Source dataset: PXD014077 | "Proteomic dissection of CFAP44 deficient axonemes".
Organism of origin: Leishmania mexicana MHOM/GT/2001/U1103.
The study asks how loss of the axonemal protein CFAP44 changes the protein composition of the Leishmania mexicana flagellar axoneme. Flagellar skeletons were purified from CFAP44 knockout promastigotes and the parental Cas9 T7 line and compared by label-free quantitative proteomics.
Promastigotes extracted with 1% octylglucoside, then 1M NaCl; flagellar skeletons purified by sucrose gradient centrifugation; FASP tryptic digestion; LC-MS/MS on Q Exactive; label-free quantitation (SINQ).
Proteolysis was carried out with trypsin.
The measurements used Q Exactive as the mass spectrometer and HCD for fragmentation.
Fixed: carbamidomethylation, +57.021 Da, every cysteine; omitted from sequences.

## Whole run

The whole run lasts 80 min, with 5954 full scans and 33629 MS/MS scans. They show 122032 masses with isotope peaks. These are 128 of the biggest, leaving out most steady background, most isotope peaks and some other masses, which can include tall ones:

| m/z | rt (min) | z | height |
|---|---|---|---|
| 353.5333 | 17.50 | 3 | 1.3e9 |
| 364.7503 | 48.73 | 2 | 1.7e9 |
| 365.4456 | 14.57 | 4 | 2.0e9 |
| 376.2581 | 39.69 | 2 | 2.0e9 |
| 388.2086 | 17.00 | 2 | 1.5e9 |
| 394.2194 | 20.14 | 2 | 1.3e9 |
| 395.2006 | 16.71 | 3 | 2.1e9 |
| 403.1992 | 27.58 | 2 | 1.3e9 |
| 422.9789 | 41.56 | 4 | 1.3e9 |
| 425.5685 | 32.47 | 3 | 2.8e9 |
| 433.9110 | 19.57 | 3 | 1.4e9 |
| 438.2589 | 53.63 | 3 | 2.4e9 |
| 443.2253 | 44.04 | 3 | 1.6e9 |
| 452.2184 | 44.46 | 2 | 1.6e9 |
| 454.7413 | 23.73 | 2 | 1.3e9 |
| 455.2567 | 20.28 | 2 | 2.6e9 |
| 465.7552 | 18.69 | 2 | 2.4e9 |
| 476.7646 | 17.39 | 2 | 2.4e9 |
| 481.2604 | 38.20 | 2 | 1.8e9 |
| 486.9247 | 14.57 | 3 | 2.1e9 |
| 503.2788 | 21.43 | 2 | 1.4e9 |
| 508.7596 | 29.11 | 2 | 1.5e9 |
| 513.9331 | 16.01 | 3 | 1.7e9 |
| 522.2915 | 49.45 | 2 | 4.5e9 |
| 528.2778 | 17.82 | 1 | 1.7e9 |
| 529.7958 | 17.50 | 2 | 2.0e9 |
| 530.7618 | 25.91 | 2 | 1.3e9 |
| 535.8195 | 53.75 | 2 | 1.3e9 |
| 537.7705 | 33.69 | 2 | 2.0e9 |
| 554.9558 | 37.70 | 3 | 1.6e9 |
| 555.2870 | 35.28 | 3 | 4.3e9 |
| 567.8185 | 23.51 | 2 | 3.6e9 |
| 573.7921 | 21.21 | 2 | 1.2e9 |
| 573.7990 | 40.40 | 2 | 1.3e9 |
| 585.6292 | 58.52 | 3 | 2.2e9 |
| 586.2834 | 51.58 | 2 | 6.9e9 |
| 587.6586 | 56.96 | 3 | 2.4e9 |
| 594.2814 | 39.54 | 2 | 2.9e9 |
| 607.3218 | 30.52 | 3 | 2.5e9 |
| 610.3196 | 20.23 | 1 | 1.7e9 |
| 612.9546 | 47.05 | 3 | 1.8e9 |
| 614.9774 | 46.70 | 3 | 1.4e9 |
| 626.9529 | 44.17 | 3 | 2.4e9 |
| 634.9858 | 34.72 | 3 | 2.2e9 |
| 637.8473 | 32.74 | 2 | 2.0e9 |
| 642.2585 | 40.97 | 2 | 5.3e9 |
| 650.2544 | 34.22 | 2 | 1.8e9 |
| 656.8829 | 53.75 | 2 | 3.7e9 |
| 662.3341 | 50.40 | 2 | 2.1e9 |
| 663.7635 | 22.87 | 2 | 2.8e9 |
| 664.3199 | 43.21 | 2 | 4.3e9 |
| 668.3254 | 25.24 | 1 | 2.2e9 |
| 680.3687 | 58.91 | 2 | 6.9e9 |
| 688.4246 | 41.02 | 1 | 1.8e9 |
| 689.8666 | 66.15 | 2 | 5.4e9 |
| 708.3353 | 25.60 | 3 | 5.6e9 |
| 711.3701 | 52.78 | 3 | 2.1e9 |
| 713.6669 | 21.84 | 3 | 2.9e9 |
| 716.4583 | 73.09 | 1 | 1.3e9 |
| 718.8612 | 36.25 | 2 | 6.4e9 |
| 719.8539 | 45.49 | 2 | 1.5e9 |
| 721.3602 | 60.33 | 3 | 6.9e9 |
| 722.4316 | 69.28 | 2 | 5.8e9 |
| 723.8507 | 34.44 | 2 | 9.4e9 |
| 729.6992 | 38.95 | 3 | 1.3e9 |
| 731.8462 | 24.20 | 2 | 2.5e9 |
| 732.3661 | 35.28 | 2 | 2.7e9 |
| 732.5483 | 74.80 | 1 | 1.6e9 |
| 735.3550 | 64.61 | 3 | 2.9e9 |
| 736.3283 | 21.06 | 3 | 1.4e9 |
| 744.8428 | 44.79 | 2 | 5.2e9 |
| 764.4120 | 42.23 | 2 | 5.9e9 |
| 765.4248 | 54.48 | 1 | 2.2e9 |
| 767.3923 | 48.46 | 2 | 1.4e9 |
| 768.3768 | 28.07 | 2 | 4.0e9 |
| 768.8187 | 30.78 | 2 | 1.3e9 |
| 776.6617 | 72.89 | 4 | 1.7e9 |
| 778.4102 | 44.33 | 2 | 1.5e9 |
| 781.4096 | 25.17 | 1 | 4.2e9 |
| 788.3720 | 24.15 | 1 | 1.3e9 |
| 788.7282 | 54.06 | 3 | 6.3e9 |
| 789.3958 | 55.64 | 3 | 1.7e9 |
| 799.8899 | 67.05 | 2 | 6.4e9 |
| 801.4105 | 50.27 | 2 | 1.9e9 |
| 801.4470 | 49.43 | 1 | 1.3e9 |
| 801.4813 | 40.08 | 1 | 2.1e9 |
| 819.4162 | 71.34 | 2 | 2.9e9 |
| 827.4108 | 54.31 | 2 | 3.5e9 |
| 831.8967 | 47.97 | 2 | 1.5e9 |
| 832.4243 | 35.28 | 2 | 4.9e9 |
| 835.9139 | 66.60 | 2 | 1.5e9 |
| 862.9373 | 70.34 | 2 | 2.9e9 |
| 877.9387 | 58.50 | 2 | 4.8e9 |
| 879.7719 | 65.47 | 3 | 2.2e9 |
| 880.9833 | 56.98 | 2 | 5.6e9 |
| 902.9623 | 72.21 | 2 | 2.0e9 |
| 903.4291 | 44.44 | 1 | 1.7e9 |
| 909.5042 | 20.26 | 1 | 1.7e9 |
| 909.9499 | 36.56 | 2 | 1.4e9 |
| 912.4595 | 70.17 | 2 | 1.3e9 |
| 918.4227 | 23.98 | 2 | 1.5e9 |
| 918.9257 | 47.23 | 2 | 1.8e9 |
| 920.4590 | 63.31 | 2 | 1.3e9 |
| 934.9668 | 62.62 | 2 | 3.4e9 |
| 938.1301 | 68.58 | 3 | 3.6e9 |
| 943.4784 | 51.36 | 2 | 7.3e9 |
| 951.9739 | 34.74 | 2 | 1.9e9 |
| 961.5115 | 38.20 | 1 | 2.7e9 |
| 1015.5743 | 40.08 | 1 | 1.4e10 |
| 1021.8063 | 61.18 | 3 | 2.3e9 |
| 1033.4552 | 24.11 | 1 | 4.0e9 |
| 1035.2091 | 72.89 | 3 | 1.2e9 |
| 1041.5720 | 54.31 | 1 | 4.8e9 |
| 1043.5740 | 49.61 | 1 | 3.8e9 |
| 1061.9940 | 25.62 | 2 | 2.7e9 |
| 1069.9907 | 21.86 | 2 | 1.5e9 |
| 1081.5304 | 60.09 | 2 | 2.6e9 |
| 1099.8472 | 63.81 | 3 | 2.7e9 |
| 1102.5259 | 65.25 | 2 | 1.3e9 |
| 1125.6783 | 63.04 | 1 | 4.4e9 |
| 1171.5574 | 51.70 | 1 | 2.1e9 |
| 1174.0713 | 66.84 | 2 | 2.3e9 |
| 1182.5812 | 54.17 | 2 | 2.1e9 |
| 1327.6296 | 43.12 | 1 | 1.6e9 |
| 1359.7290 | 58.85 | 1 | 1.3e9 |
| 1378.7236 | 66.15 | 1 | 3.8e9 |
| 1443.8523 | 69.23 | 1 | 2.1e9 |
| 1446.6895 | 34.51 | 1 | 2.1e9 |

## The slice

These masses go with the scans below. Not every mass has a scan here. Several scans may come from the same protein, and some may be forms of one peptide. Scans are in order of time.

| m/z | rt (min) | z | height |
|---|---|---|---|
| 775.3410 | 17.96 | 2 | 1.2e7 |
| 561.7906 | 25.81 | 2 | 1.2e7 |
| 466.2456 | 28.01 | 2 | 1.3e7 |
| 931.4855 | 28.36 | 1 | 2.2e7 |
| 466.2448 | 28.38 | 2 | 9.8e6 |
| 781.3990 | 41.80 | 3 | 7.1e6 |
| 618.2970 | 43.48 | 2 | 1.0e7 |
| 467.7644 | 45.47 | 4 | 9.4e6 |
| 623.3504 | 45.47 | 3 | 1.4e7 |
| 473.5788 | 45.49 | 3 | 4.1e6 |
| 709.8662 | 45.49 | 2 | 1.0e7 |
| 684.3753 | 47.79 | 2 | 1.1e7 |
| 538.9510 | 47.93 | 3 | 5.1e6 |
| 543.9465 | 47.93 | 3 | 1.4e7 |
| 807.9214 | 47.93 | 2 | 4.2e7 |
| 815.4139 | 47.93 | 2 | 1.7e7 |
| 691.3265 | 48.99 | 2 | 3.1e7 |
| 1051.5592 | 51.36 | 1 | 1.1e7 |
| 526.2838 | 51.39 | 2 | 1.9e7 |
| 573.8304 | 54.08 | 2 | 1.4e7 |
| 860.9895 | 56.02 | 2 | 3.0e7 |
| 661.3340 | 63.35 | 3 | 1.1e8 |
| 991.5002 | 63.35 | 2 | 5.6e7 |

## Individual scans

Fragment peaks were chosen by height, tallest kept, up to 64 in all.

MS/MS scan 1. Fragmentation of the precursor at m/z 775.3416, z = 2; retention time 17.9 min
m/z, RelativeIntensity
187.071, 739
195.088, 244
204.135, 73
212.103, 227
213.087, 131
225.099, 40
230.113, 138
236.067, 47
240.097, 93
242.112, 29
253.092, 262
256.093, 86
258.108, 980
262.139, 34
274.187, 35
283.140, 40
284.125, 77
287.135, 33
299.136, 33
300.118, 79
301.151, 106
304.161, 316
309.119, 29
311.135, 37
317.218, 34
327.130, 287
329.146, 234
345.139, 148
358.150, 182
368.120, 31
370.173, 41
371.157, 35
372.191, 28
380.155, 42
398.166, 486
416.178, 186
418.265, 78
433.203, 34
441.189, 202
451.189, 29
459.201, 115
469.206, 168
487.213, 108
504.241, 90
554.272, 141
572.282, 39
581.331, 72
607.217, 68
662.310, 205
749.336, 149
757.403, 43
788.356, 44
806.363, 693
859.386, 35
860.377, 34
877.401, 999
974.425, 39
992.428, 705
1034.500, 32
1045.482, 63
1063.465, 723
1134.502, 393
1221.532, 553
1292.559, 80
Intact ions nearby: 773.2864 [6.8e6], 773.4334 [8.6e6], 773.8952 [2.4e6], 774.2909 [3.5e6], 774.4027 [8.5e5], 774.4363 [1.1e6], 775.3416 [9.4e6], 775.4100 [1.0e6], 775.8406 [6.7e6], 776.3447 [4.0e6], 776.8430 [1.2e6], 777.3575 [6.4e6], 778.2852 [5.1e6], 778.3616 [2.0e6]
Assignments:
y2 +ER 304.161
y3 +E 433.203
y4 +A 504.241
y6 +GT 662.310
y7 +S 749.336
y8 +G 806.363
y9 +A 877.401
y10 +D 992.428
y11 +A 1063.465
y12 +A 1134.502
y13 +S 1221.532
y14 +A 1292.559
b2 +DA 187.071
b3 +A 258.108
b4 +A 329.146
b5 +S 416.178
b6 +A 487.213
y2-NH3 287.135
y8-H2O 788.356
y9-H2O 859.386
y9-NH3 860.377
y10-H2O 974.425
b3-H2O 240.097
b4-H2O 311.135
b5-H2O 398.166
b6-H2O 469.206
a3 230.113
a4 301.151
internal SAAD 345.139
Candidate: DAAASAADAGSGTAEER 99%

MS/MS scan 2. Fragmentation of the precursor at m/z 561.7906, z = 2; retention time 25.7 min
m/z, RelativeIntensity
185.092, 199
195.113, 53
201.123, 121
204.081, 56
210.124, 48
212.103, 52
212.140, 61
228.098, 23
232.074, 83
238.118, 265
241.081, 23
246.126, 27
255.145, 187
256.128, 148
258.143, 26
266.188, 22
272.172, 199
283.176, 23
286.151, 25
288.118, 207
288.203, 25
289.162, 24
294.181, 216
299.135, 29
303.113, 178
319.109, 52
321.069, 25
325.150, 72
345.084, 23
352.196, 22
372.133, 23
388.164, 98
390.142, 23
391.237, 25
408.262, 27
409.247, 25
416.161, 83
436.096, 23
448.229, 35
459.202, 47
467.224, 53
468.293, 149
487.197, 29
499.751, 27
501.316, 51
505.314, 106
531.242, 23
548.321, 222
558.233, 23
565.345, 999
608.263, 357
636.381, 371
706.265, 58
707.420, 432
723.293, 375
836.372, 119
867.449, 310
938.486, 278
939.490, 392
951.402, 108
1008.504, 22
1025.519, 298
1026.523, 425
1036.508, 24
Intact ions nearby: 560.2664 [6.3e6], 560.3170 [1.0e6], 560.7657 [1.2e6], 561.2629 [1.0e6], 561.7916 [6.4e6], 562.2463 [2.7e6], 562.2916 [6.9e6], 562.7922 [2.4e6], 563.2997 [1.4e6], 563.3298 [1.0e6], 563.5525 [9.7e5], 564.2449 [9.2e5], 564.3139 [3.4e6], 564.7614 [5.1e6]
Assignments:
y2 +PR 272.172
y4 +PV 468.293
y5 +P 565.345
y5 2+ 283.176
y6 +A 636.381
y7 +A 707.420
y8 +C 867.449
y9 +A 938.486
y10 +S 1025.519
b2 +PS 185.092
b3 +A 256.128
b4 +C 416.161
b5 +A 487.197
b6 +A 558.233
y2-NH3 255.145
y5-NH3 548.321
b3-H2O 238.118
a4 388.164
a5 459.202
internal PP 195.113
internal AC-CO 204.081
internal AC 232.074
internal PPV 294.181
internal ACA 303.113
internal SAC 319.109
internal SACA 390.142
internal PPVP 391.237
Candidate: PSACAAPPVPR 99%

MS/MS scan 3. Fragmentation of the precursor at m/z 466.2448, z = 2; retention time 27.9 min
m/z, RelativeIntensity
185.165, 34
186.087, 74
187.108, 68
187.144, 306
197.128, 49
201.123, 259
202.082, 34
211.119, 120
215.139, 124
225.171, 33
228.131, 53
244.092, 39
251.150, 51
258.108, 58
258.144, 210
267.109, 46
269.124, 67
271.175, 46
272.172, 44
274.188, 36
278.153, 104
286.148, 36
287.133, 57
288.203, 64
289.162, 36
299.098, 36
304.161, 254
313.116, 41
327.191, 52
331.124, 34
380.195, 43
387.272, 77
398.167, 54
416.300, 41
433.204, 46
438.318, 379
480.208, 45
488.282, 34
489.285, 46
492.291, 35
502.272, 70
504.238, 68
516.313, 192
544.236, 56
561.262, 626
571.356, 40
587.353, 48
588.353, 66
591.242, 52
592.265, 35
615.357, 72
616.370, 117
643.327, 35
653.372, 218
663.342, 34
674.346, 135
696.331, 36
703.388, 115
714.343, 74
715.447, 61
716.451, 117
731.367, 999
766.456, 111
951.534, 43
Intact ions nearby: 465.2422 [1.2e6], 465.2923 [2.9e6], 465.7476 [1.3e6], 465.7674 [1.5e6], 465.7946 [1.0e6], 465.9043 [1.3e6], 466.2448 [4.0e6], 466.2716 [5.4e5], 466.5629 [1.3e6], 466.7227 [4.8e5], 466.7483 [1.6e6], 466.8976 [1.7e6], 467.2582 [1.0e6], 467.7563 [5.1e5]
Assignments:
y2 +ER 304.161
y3 +E 433.204
y4 +A 504.238
y5 +G 561.262
y6 +L 674.346
y7 +G 731.367
b2 +SL 201.123
b3 +G 258.144
y2-H2O 286.148
y2-NH3 287.133
y5-NH3 544.236
y7-NH3 714.343
internal GAE 258.108
Candidate: SLGLGAEER 99%

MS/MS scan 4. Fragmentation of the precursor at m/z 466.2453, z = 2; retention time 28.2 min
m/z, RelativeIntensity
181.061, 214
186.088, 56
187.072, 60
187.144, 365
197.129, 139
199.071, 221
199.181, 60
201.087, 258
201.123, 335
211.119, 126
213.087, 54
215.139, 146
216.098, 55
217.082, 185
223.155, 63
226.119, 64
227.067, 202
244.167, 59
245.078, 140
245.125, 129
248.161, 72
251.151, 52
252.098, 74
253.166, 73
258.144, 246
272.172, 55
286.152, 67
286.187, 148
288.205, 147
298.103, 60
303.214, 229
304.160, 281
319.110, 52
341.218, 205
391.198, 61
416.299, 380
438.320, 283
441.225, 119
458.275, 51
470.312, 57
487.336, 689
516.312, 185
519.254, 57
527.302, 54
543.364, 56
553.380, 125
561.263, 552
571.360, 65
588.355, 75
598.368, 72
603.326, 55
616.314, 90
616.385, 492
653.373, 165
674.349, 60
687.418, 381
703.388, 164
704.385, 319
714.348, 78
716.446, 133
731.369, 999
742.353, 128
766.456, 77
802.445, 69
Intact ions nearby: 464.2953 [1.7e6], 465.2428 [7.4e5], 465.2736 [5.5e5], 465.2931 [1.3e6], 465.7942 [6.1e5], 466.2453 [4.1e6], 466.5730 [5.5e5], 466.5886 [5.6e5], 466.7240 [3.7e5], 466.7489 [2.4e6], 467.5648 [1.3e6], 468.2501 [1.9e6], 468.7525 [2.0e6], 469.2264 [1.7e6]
The same precursor as scan 3 and at about the same time. Shared peaks include that scan's b2, b3, y2, y5, y6 and y7.
Assignments:
y2 +ER 304.160
y5 +GAE 561.263
y6 +L 674.349
y7 +G 731.369
b2 +SL 201.123
b3 +G 258.144
y2-H2O 286.152
y7-NH3 714.348
internal LGLG 341.218
Candidate: SLGLGAEER 95%

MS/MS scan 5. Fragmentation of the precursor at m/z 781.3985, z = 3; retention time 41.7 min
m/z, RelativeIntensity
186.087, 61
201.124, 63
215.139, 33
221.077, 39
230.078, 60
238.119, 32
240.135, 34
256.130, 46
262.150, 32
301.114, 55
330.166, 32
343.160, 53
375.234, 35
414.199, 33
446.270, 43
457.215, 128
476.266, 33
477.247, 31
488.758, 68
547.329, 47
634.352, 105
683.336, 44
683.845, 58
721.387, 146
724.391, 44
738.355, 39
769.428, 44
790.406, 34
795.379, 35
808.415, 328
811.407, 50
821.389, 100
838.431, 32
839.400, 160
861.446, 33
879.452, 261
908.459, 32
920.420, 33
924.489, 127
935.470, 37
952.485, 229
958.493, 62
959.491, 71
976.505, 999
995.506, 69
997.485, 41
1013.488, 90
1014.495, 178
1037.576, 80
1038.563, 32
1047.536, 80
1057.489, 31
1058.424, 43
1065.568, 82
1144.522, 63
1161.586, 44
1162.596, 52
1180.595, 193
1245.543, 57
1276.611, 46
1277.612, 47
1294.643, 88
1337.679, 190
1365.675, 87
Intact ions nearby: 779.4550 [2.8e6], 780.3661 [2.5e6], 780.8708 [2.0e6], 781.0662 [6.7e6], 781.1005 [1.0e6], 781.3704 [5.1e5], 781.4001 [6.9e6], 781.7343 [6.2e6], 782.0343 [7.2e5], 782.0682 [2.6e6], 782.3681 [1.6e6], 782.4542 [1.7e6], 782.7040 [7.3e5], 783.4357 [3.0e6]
Assignments:
y2 +SR 262.150
y3 +L 375.234
y4 +A 446.270
y6 +ST 634.352
y7 +S 721.387
y8 +S 808.415
y9 +A 879.452
y10 +P 976.505
y10 2+ 488.758
y11 +A 1047.536
y12 +N 1161.586
y13 +D 1276.611
b2 +NA 186.087
b3 +D 301.114
b4 +R 457.215
b7 +PPS 738.355
b8 +T 839.400
b9 +L 952.485
b10 +L 1065.568
b11 +D 1180.595
b12 +N 1294.643
b13 +A 1365.675
b13 2+ 683.336
y8-H2O 790.406
y9-H2O 861.446
y10-H2O 958.493
b8-H2O 821.389
b12-NH3 1277.612
a8 811.407
a9 924.489
a10 1037.576
a13 1337.679
internal LS 201.124
internal TL 215.139
internal DN 230.078
internal PAS-H2O 238.119
internal APA 240.135
internal PAS 256.130
internal LDN 343.160
internal LDNA 414.199
y10-H2O 13C 959.491
y12 13C 1162.596
Candidate: NADRPPSTLLDNAPASSSTALSR isolated at M+1 99%

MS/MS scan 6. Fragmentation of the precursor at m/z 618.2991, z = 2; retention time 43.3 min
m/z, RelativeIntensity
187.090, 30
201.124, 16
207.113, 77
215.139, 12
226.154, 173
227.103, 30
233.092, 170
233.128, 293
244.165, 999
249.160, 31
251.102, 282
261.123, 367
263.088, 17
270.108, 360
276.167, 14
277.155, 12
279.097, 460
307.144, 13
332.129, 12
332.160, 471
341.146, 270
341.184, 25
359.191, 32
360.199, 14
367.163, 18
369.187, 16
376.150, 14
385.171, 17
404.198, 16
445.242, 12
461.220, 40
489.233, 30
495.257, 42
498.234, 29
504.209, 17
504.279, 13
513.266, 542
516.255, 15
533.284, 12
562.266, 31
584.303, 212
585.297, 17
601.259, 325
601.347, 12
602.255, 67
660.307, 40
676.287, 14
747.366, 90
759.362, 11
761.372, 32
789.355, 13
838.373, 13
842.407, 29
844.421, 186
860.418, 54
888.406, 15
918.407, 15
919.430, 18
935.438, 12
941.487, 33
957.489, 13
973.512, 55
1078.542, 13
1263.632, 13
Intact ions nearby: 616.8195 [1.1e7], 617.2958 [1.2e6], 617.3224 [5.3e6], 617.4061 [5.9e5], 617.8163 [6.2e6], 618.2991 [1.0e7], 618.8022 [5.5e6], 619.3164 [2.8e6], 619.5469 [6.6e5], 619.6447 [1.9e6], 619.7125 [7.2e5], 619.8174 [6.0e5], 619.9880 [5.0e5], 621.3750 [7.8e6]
Assignments:
y2 +PK 244.165
y3 +D 359.191
y5 +PG 513.266
y6 +A 584.303
y7 +Y 747.366
y8 +P 844.421
b2 +YD 279.097
b4 +IP 489.233
y2-H2O 226.154
y3-H2O 341.184
y5-H2O 495.257
a2 251.102
internal PY-CO 233.128
internal PY 261.123
internal PGD 270.108
internal PYA 332.160
internal APGD 341.146
internal PGDP 367.163
internal IPYA 445.242
internal PYAPGD 601.259
Candidate: YDIPYAPGDPK 99%

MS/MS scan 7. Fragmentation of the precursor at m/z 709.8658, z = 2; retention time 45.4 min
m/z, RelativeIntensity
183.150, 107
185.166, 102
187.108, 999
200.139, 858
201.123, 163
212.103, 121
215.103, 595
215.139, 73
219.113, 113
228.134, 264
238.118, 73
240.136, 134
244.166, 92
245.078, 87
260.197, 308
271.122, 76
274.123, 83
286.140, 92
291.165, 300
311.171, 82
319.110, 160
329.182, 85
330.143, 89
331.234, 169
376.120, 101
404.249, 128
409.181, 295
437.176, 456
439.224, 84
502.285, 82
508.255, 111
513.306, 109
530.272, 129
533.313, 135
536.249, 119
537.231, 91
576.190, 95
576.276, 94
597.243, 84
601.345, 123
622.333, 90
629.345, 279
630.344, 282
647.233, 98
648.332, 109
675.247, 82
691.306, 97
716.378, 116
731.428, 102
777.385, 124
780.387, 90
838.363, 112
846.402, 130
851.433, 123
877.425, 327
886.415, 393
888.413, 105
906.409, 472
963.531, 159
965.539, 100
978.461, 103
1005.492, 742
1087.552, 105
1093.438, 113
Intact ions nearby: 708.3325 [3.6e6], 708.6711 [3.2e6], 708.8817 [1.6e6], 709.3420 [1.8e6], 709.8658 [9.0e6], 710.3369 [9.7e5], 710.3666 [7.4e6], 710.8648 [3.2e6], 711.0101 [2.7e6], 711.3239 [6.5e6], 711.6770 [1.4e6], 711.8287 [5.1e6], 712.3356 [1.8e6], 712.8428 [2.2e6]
Assignments:
y2 +LK 260.197
y3 +A 331.234
y5 +MA 533.313
y6 +D 648.332
y7 +E 777.385
y9 +VE 1005.492
b2 +DV 215.103
b3 +A 286.140
b5 +KV 513.306
b8 +EED 886.415
y8-H2O 888.413
a2 187.108
internal MAA 274.123
internal EDM 376.120
Candidate: DVAKVEEDMAALK 99%

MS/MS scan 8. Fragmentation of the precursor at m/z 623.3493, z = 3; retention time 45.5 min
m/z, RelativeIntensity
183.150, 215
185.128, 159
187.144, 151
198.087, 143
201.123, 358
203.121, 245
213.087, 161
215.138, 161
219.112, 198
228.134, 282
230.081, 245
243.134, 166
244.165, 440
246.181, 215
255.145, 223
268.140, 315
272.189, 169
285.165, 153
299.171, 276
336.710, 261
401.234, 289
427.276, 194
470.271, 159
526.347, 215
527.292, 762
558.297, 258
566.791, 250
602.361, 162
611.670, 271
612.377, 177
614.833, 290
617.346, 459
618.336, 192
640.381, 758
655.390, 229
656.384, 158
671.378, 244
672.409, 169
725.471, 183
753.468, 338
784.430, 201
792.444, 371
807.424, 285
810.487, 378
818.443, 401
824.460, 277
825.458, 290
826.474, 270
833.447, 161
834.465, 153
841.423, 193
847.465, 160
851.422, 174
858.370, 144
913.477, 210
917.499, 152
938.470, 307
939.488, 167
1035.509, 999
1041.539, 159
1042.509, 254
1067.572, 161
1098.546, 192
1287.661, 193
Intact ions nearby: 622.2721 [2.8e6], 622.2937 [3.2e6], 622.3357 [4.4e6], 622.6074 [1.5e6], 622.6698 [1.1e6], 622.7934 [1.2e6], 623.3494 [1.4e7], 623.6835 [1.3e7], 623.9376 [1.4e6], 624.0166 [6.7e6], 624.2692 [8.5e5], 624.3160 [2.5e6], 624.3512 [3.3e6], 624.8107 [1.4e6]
Assignments:
y4 2+ 272.189
y5 +E 672.409
y5 2+ 336.710
y6 2+ +E 401.234
y9 2+ +GQE 558.297
y10 2+ +L 614.833
y11 2+ +L 671.378
y13 2+ +IE 792.444
b2 +QR 285.165
b4 +IE 527.292
b5 +L 640.381
b6 +L 753.468
b7 +G 810.487
b9 +QE 1067.572
b14 2+ 847.465
y3-NH3 427.276
y4-NH3 526.347
y5-NH3 655.390
y6-NH3 784.430
y7-NH3 913.477
y8-NH3 1041.539
y9-NH3 1098.546
b2-NH3 268.140
b4-H2O 2+ 255.145
a6 725.471
parent-H2O 3+ 617.346
internal IE-CO 215.138
internal IE 243.134
internal LGQ 299.171
Candidate: QRIELLGQEEEVLRR 99%

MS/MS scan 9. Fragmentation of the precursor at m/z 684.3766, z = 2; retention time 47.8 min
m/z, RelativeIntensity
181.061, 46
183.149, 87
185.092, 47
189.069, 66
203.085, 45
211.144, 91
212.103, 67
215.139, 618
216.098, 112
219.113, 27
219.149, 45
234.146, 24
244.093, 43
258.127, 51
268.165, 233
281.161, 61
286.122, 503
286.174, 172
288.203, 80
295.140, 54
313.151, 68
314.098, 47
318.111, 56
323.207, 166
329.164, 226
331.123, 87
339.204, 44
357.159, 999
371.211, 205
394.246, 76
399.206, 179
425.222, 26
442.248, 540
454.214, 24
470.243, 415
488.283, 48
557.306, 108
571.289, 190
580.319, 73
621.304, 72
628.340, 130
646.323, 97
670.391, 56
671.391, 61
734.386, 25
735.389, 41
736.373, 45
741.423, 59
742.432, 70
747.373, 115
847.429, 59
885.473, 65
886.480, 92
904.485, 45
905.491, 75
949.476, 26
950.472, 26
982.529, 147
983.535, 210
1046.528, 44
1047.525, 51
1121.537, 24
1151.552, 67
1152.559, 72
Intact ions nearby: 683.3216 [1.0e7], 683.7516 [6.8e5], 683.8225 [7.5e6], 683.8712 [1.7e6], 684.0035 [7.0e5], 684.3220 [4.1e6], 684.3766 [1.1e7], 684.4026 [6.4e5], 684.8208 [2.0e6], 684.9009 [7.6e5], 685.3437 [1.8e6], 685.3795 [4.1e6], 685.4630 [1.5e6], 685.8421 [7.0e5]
Assignments: nothing assigned
Candidate: unassigned

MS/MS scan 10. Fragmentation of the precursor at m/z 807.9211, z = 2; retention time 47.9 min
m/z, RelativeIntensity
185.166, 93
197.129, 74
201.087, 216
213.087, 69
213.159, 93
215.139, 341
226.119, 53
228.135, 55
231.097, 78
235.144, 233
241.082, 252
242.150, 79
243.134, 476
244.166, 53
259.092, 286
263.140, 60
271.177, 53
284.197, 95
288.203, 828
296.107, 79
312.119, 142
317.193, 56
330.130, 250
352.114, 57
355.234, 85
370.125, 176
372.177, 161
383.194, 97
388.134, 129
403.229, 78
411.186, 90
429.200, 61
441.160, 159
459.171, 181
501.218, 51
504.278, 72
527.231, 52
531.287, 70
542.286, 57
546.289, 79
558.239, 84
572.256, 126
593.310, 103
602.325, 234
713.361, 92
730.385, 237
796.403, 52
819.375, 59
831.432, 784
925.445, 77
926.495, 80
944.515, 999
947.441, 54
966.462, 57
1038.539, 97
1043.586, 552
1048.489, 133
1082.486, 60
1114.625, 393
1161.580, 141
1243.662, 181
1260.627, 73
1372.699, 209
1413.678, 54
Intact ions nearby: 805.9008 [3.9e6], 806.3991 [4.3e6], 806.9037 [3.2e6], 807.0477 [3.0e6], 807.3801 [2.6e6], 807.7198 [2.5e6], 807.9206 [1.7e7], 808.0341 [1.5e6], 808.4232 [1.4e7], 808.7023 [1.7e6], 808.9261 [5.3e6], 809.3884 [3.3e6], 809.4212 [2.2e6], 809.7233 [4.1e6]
Assignments:
y2 +LR 288.203
y3 +D 403.229
y4 +Q 531.287
y5 +A 602.325
y6 +Q 730.385
y7 +T 831.432
y8 +L 944.515
y9 +V 1043.586
y10 +A 1114.625
y11 +E 1243.662
y12 +E 1372.699
b2 +IE 243.134
b3 +E 372.177
b4 +E 501.218
b5 +A 572.256
y2-NH3 271.177
y6-NH3 713.361
a2 215.139
internal VL-CO 185.166
internal EA 201.087
internal VL 213.159
internal EE-CO 231.097
internal EE-H2O 241.082
internal EE 259.092
internal AVL 284.197
internal EEA-H2O 312.119
internal EEA 330.130
internal EEE-H2O 370.125
internal EEE 388.134
internal EEAV 429.200
internal EEEA 459.171
Candidate: IEEEAVLTQAQDLR 99%

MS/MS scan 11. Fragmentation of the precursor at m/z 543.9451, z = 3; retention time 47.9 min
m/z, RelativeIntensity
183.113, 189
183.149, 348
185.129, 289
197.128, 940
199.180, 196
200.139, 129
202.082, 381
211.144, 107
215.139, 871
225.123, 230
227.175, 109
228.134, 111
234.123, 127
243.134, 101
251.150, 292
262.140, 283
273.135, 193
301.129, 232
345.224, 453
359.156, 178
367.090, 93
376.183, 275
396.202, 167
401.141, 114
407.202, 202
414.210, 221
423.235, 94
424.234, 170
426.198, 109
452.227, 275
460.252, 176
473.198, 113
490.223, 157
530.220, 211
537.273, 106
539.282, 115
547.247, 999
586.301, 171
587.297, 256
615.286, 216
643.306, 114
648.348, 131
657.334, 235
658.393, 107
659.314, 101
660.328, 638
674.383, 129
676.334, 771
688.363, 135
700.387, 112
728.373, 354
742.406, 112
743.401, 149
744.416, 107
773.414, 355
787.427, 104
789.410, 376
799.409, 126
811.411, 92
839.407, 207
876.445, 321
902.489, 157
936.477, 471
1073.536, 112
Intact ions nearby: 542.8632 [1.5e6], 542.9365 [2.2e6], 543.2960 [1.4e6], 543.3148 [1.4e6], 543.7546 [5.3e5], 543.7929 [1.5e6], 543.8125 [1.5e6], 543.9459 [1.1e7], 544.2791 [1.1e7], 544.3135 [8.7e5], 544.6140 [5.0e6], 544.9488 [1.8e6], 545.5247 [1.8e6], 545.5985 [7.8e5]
Assignments:
y2 +DK 262.140
y3 +N 376.183
y4 +N 490.223
y5 +G 547.247
y6 +L 660.328
y7 +L 773.414
y8 +Y 936.477
y9 +H 1073.536
y9 2+ 537.273
b2 +EL 243.134
y3-NH3 359.156
y4-NH3 473.198
y5-NH3 530.220
y6-NH3 643.306
b2-H2O 225.123
b4-H2O 426.198
b5-H2O 539.282
b7-H2O 839.407
a2 215.139
internal LL-CO 199.180
internal NL-CO 200.139
internal SN 202.082
internal LL 227.175
internal NL 228.134
internal LH 251.150
internal HY-CO 273.135
internal HY 301.129
internal GNND 401.141
internal SNLH 452.227
Candidate: ELSNLHYLLGNNDK 99%

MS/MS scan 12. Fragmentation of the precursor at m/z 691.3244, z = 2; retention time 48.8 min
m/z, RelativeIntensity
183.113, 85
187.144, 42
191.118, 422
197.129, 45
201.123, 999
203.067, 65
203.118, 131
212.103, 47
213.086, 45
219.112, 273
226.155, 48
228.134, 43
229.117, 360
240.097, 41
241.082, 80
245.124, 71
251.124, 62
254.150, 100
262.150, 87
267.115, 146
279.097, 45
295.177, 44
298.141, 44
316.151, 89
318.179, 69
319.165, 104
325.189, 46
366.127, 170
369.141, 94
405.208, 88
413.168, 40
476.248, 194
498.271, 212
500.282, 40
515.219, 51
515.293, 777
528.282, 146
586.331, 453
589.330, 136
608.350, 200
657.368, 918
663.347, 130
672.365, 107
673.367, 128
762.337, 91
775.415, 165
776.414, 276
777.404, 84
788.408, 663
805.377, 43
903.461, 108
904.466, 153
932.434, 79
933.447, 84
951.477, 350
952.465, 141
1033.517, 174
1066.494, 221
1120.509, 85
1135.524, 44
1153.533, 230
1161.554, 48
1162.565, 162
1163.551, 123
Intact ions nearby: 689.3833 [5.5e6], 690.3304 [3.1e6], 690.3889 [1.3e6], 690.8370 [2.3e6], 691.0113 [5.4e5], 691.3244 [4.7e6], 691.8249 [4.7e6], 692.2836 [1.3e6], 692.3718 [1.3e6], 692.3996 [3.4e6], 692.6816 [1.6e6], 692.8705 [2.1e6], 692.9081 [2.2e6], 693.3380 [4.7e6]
Assignments:
y2 +SR 262.150
y5 +PGV 515.293
y6 +A 586.331
y7 +A 657.368
y8 +M 788.408
y9 +Y 951.477
y10 +D 1066.494
y11 +S 1153.533
b2 +DL 229.117
b3 +S 316.151
b11 1120.509
y2-NH3 245.124
y5-NH3 498.271
y11-H2O 1135.524
b3-H2O 298.141
b4-H2O 413.168
a2 201.123
internal SD 203.067
internal PGV 254.150
internal DY 279.097
internal APGV 325.189
internal SDY 366.127
Candidate: DLSDYMAAPGVSR 99%

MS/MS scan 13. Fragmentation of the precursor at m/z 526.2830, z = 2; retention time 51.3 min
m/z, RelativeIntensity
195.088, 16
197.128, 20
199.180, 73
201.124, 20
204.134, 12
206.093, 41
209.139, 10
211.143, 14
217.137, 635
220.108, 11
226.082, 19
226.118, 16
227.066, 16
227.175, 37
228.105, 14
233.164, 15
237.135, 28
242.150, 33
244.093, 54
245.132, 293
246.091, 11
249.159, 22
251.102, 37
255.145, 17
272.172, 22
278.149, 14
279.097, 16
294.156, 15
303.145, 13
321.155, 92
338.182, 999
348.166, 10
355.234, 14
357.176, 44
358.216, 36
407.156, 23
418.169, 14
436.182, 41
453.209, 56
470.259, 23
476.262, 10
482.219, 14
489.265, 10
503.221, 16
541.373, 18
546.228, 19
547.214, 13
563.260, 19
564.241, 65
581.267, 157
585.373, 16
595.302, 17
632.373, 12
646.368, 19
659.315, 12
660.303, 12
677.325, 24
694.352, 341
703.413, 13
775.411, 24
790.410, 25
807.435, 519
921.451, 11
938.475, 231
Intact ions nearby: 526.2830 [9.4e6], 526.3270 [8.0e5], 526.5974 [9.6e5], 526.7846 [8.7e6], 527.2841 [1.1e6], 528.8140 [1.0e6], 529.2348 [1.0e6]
Assignments:
y2 +YR 338.182
y3 +D 453.209
y4 +Q 581.267
y5 +L 694.352
y6 +L 807.435
y7 +M 938.475
b2 +IM 245.132
b3 +L 358.216
y2-NH3 321.155
y3-NH3 436.182
y4-H2O 563.260
y4-NH3 564.241
y5-NH3 677.325
y6-NH3 790.410
y7-NH3 921.451
a2 217.137
internal LL-CO 199.180
internal LL 227.175
internal LQ 242.150
internal QD 244.093
internal DY-CO 251.102
internal DY 279.097
internal LLQ 355.234
internal LQD 357.176
internal QDY 407.156
internal LLQD 470.259
Candidate: IMLLQDYR 99%

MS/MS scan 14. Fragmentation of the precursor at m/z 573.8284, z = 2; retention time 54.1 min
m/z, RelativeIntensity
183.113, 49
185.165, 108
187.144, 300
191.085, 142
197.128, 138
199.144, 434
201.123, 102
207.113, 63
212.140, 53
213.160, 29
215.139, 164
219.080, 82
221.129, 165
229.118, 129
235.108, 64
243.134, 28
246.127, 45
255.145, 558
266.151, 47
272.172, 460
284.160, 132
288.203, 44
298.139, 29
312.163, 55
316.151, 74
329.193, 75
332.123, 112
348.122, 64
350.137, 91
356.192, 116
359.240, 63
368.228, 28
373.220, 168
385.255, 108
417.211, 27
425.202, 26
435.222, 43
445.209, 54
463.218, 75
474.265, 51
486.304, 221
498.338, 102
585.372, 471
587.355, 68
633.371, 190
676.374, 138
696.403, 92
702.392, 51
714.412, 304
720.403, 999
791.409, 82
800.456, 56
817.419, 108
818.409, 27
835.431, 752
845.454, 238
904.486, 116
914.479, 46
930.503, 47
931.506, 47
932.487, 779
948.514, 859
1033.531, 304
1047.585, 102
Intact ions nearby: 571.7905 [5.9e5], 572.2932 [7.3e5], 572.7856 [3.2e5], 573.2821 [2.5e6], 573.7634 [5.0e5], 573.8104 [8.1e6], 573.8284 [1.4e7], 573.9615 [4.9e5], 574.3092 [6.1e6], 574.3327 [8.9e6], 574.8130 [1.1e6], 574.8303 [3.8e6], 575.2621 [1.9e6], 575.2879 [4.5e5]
Assignments:
y2 +PR 272.172
y3 +T 373.220
y4 +I 486.304
y5 +F 633.371
y6 +S 720.403
y7 +D 835.431
y8 +I 948.514
y9 +V 1047.585
b2 +VV 199.144
y2-NH3 255.145
y3-NH3 356.192
y6-H2O 702.392
y7-H2O 817.419
y7-NH3 818.409
y8-H2O 930.503
internal VI-CO 185.165
internal ID-CO 201.123
internal SF-CO 207.113
internal VI 213.160
internal ID 229.118
internal SF 235.108
internal IDS-H2O 298.139
internal IDS 316.151
internal DSF-H2O 332.123
internal DSF 350.137
internal IDSF 463.218
y8-H2O 13C 931.506
Candidate: VVIDSFITPR 99%
Probable co-eluting peptide: ITSMESLLPR [z=2] - b2 215.139, y3 385.255, y4 498.338, y5 585.372, y6 714.412, y7 845.454, y8 932.487, y9 1033.531

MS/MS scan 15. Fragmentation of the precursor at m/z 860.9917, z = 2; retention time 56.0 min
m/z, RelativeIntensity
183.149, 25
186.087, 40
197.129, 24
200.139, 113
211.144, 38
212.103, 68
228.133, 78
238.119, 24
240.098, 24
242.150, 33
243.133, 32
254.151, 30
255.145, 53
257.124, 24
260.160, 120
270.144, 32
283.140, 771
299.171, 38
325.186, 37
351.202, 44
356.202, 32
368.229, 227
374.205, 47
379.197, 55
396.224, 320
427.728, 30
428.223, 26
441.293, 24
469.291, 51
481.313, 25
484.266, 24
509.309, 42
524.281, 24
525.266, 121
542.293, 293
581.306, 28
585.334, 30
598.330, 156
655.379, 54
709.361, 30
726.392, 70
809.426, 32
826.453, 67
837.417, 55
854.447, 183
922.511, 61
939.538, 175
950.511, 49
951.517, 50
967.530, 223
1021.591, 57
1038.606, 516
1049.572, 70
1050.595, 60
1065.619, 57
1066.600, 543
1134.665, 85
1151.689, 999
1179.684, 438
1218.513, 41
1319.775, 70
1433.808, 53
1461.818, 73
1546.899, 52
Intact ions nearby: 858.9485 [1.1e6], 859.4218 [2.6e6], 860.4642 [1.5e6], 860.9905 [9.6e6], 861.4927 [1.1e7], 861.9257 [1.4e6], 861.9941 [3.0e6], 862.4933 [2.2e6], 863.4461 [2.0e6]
Assignments:
y2 +LQ 260.160
y3 +N 374.205
y5 +PA 542.293
y6 +I 655.379
b3 +RAQ 356.202
b4 +L 469.291
b5 +E 598.330
b6 +Q 726.392
b7 +Q 854.447
b7 2+ 427.728
b8 +L 967.530
b8 2+ 484.266
b9 +V 1066.600
b10 +I 1179.684
b13 +PAN 1461.818
y2-H2O 242.150
y2-NH3 243.133
y5-NH3 525.266
b5-NH3 581.306
b6-NH3 709.361
b7-NH3 837.417
b8-NH3 950.511
b9-NH3 1049.572
a4 441.293
a7 826.453
a8 939.538
a9 1038.606
a10 1151.689
internal PAN 283.140
internal ANL 299.171
internal IPAN 396.224
b8-NH3 13C 951.517
Candidate: RAQLEQQLVIPANLQ 99%

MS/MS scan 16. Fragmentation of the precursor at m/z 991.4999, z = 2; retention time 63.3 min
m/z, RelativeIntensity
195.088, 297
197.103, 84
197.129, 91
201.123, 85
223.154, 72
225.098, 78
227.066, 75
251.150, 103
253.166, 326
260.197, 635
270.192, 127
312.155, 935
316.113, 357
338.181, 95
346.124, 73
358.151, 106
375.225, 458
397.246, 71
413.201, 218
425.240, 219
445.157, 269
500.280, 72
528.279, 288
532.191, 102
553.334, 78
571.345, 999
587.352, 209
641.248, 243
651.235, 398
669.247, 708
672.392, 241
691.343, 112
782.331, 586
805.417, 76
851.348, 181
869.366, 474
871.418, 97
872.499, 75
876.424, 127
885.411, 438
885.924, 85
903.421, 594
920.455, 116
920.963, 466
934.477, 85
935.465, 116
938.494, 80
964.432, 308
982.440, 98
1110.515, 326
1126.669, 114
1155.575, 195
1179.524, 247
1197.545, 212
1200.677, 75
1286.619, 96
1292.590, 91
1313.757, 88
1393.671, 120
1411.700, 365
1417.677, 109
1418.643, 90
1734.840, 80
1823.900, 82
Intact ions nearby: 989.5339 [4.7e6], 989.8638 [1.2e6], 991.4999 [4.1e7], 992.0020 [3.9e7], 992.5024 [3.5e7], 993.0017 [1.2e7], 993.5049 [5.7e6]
Assignments:
y2 +LK 260.197
y3 +D 375.225
y5 +PV 571.345
y6 +T 672.392
y8 +SL 872.499
y11 +SLQ 1200.677
y12 +L 1313.757
b3 +[+42.0106]-SDA 316.113
b4 +E 445.157
b5 +S 532.191
b6 +H 669.247
b7 +L 782.331
b8 +S 869.366
b9 +L 982.440
b10 +Q 1110.515
b11 +S 1197.545
y5-H2O 553.334
b2-H2O 227.066
b6-H2O 651.235
b8-H2O 851.348
b9-H2O 964.432
b11-H2O 1179.524
b12-H2O 1292.590
b13-H2O 1393.671
a6 641.248
internal SH-CO 197.103
internal PV 197.129
internal LS 201.123
internal HL-CO 223.154
internal SH 225.098
internal HL 251.150
internal PVD 312.155
internal SHL 338.181
internal TPVD 413.201
internal PVDL 425.240
Candidate: [+42.0106]-SDAESHLSLQSLTPVDLK 90%

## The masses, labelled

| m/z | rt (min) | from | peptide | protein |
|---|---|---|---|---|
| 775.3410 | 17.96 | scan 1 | DAAASAADAGSGTAEER | MI domain-containing protein (E9B0P4) |
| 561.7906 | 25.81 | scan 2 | PSACAAPPVPR | Dynein arm light chain (E9AV86) |
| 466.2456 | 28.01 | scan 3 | SLGLGAEER | Dynein arm light chain (E9AV86) |
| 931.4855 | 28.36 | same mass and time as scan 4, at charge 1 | SLGLGAEER | Dynein arm light chain (E9AV86) |
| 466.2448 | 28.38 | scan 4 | SLGLGAEER | Dynein arm light chain (E9AV86) |
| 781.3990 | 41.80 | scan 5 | NADRPPSTLLDNAPASSSTALSR isolated at M+1 | MI domain-containing protein (E9B0P4) |
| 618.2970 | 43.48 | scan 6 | YDIPYAPGDPK | Dynein arm light chain (E9AV86) |
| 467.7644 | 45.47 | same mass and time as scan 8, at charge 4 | QRIELLGQEEEVLRR | Dynein arm light chain (E9AV86) |
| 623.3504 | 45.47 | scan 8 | QRIELLGQEEEVLRR | Dynein arm light chain (E9AV86) |
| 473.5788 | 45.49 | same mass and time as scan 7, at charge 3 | DVAKVEEDMAALK | Dynein arm light chain (E9AV86) |
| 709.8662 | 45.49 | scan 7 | DVAKVEEDMAALK | Dynein arm light chain (E9AV86) |
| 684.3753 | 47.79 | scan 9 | unknown | - |
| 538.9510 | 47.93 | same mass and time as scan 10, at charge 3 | IEEEAVLTQAQDLR | ER membrane protein complex subunit 2 (E9AQY7) |
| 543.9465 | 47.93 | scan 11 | ELSNLHYLLGNNDK | ER membrane protein complex subunit 2 (E9AQY7) |
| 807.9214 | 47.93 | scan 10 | IEEEAVLTQAQDLR | ER membrane protein complex subunit 2 (E9AQY7) |
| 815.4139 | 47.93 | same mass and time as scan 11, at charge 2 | ELSNLHYLLGNNDK | ER membrane protein complex subunit 2 (E9AQY7) |
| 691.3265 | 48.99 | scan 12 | DLSDYMAAPGVSR | MI domain-containing protein (E9B0P4) |
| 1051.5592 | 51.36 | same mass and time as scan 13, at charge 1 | IMLLQDYR | ER membrane protein complex subunit 2 (E9AQY7) |
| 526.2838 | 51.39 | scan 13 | IMLLQDYR | ER membrane protein complex subunit 2 (E9AQY7) |
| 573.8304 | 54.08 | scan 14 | VVIDSFITPR | Dynein arm light chain (E9AV86) |
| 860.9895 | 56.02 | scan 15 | RAQLEQQLVIPANLQ | Dynein arm light chain (E9AV86) |
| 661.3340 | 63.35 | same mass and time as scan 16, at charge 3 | [+42.0106]-SDAESHLSLQSLTPVDLK | ER membrane protein complex subunit 2 (E9AQY7) |
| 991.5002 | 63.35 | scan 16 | [+42.0106]-SDAESHLSLQSLTPVDLK | ER membrane protein complex subunit 2 (E9AQY7) |

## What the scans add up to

- Scans 1, 5 and 12: 3 peptides of MI domain-containing protein (LMXM_29_1150, E9B0P4). These scans cover residues 200-212, 785-801 and 806-828 of its 858 residues.
- Scans 2, 3, 4, 6, 7, 8, 14 and 15: 7 peptides of Dynein arm light chain (LMXM_21_1020, E9AV86). These scans cover residues 2-12, 85-95, 103-111, 119-128, 239-266 and 301-315 of its 315 residues.
- Scans 10, 11, 13 and 16: 4 peptides of ER membrane protein complex subunit 2 (LMXM_17_0120, E9AQY7). These scans cover residues 2-19, 27-34, 187-200 and 276-289 of its 317 residues.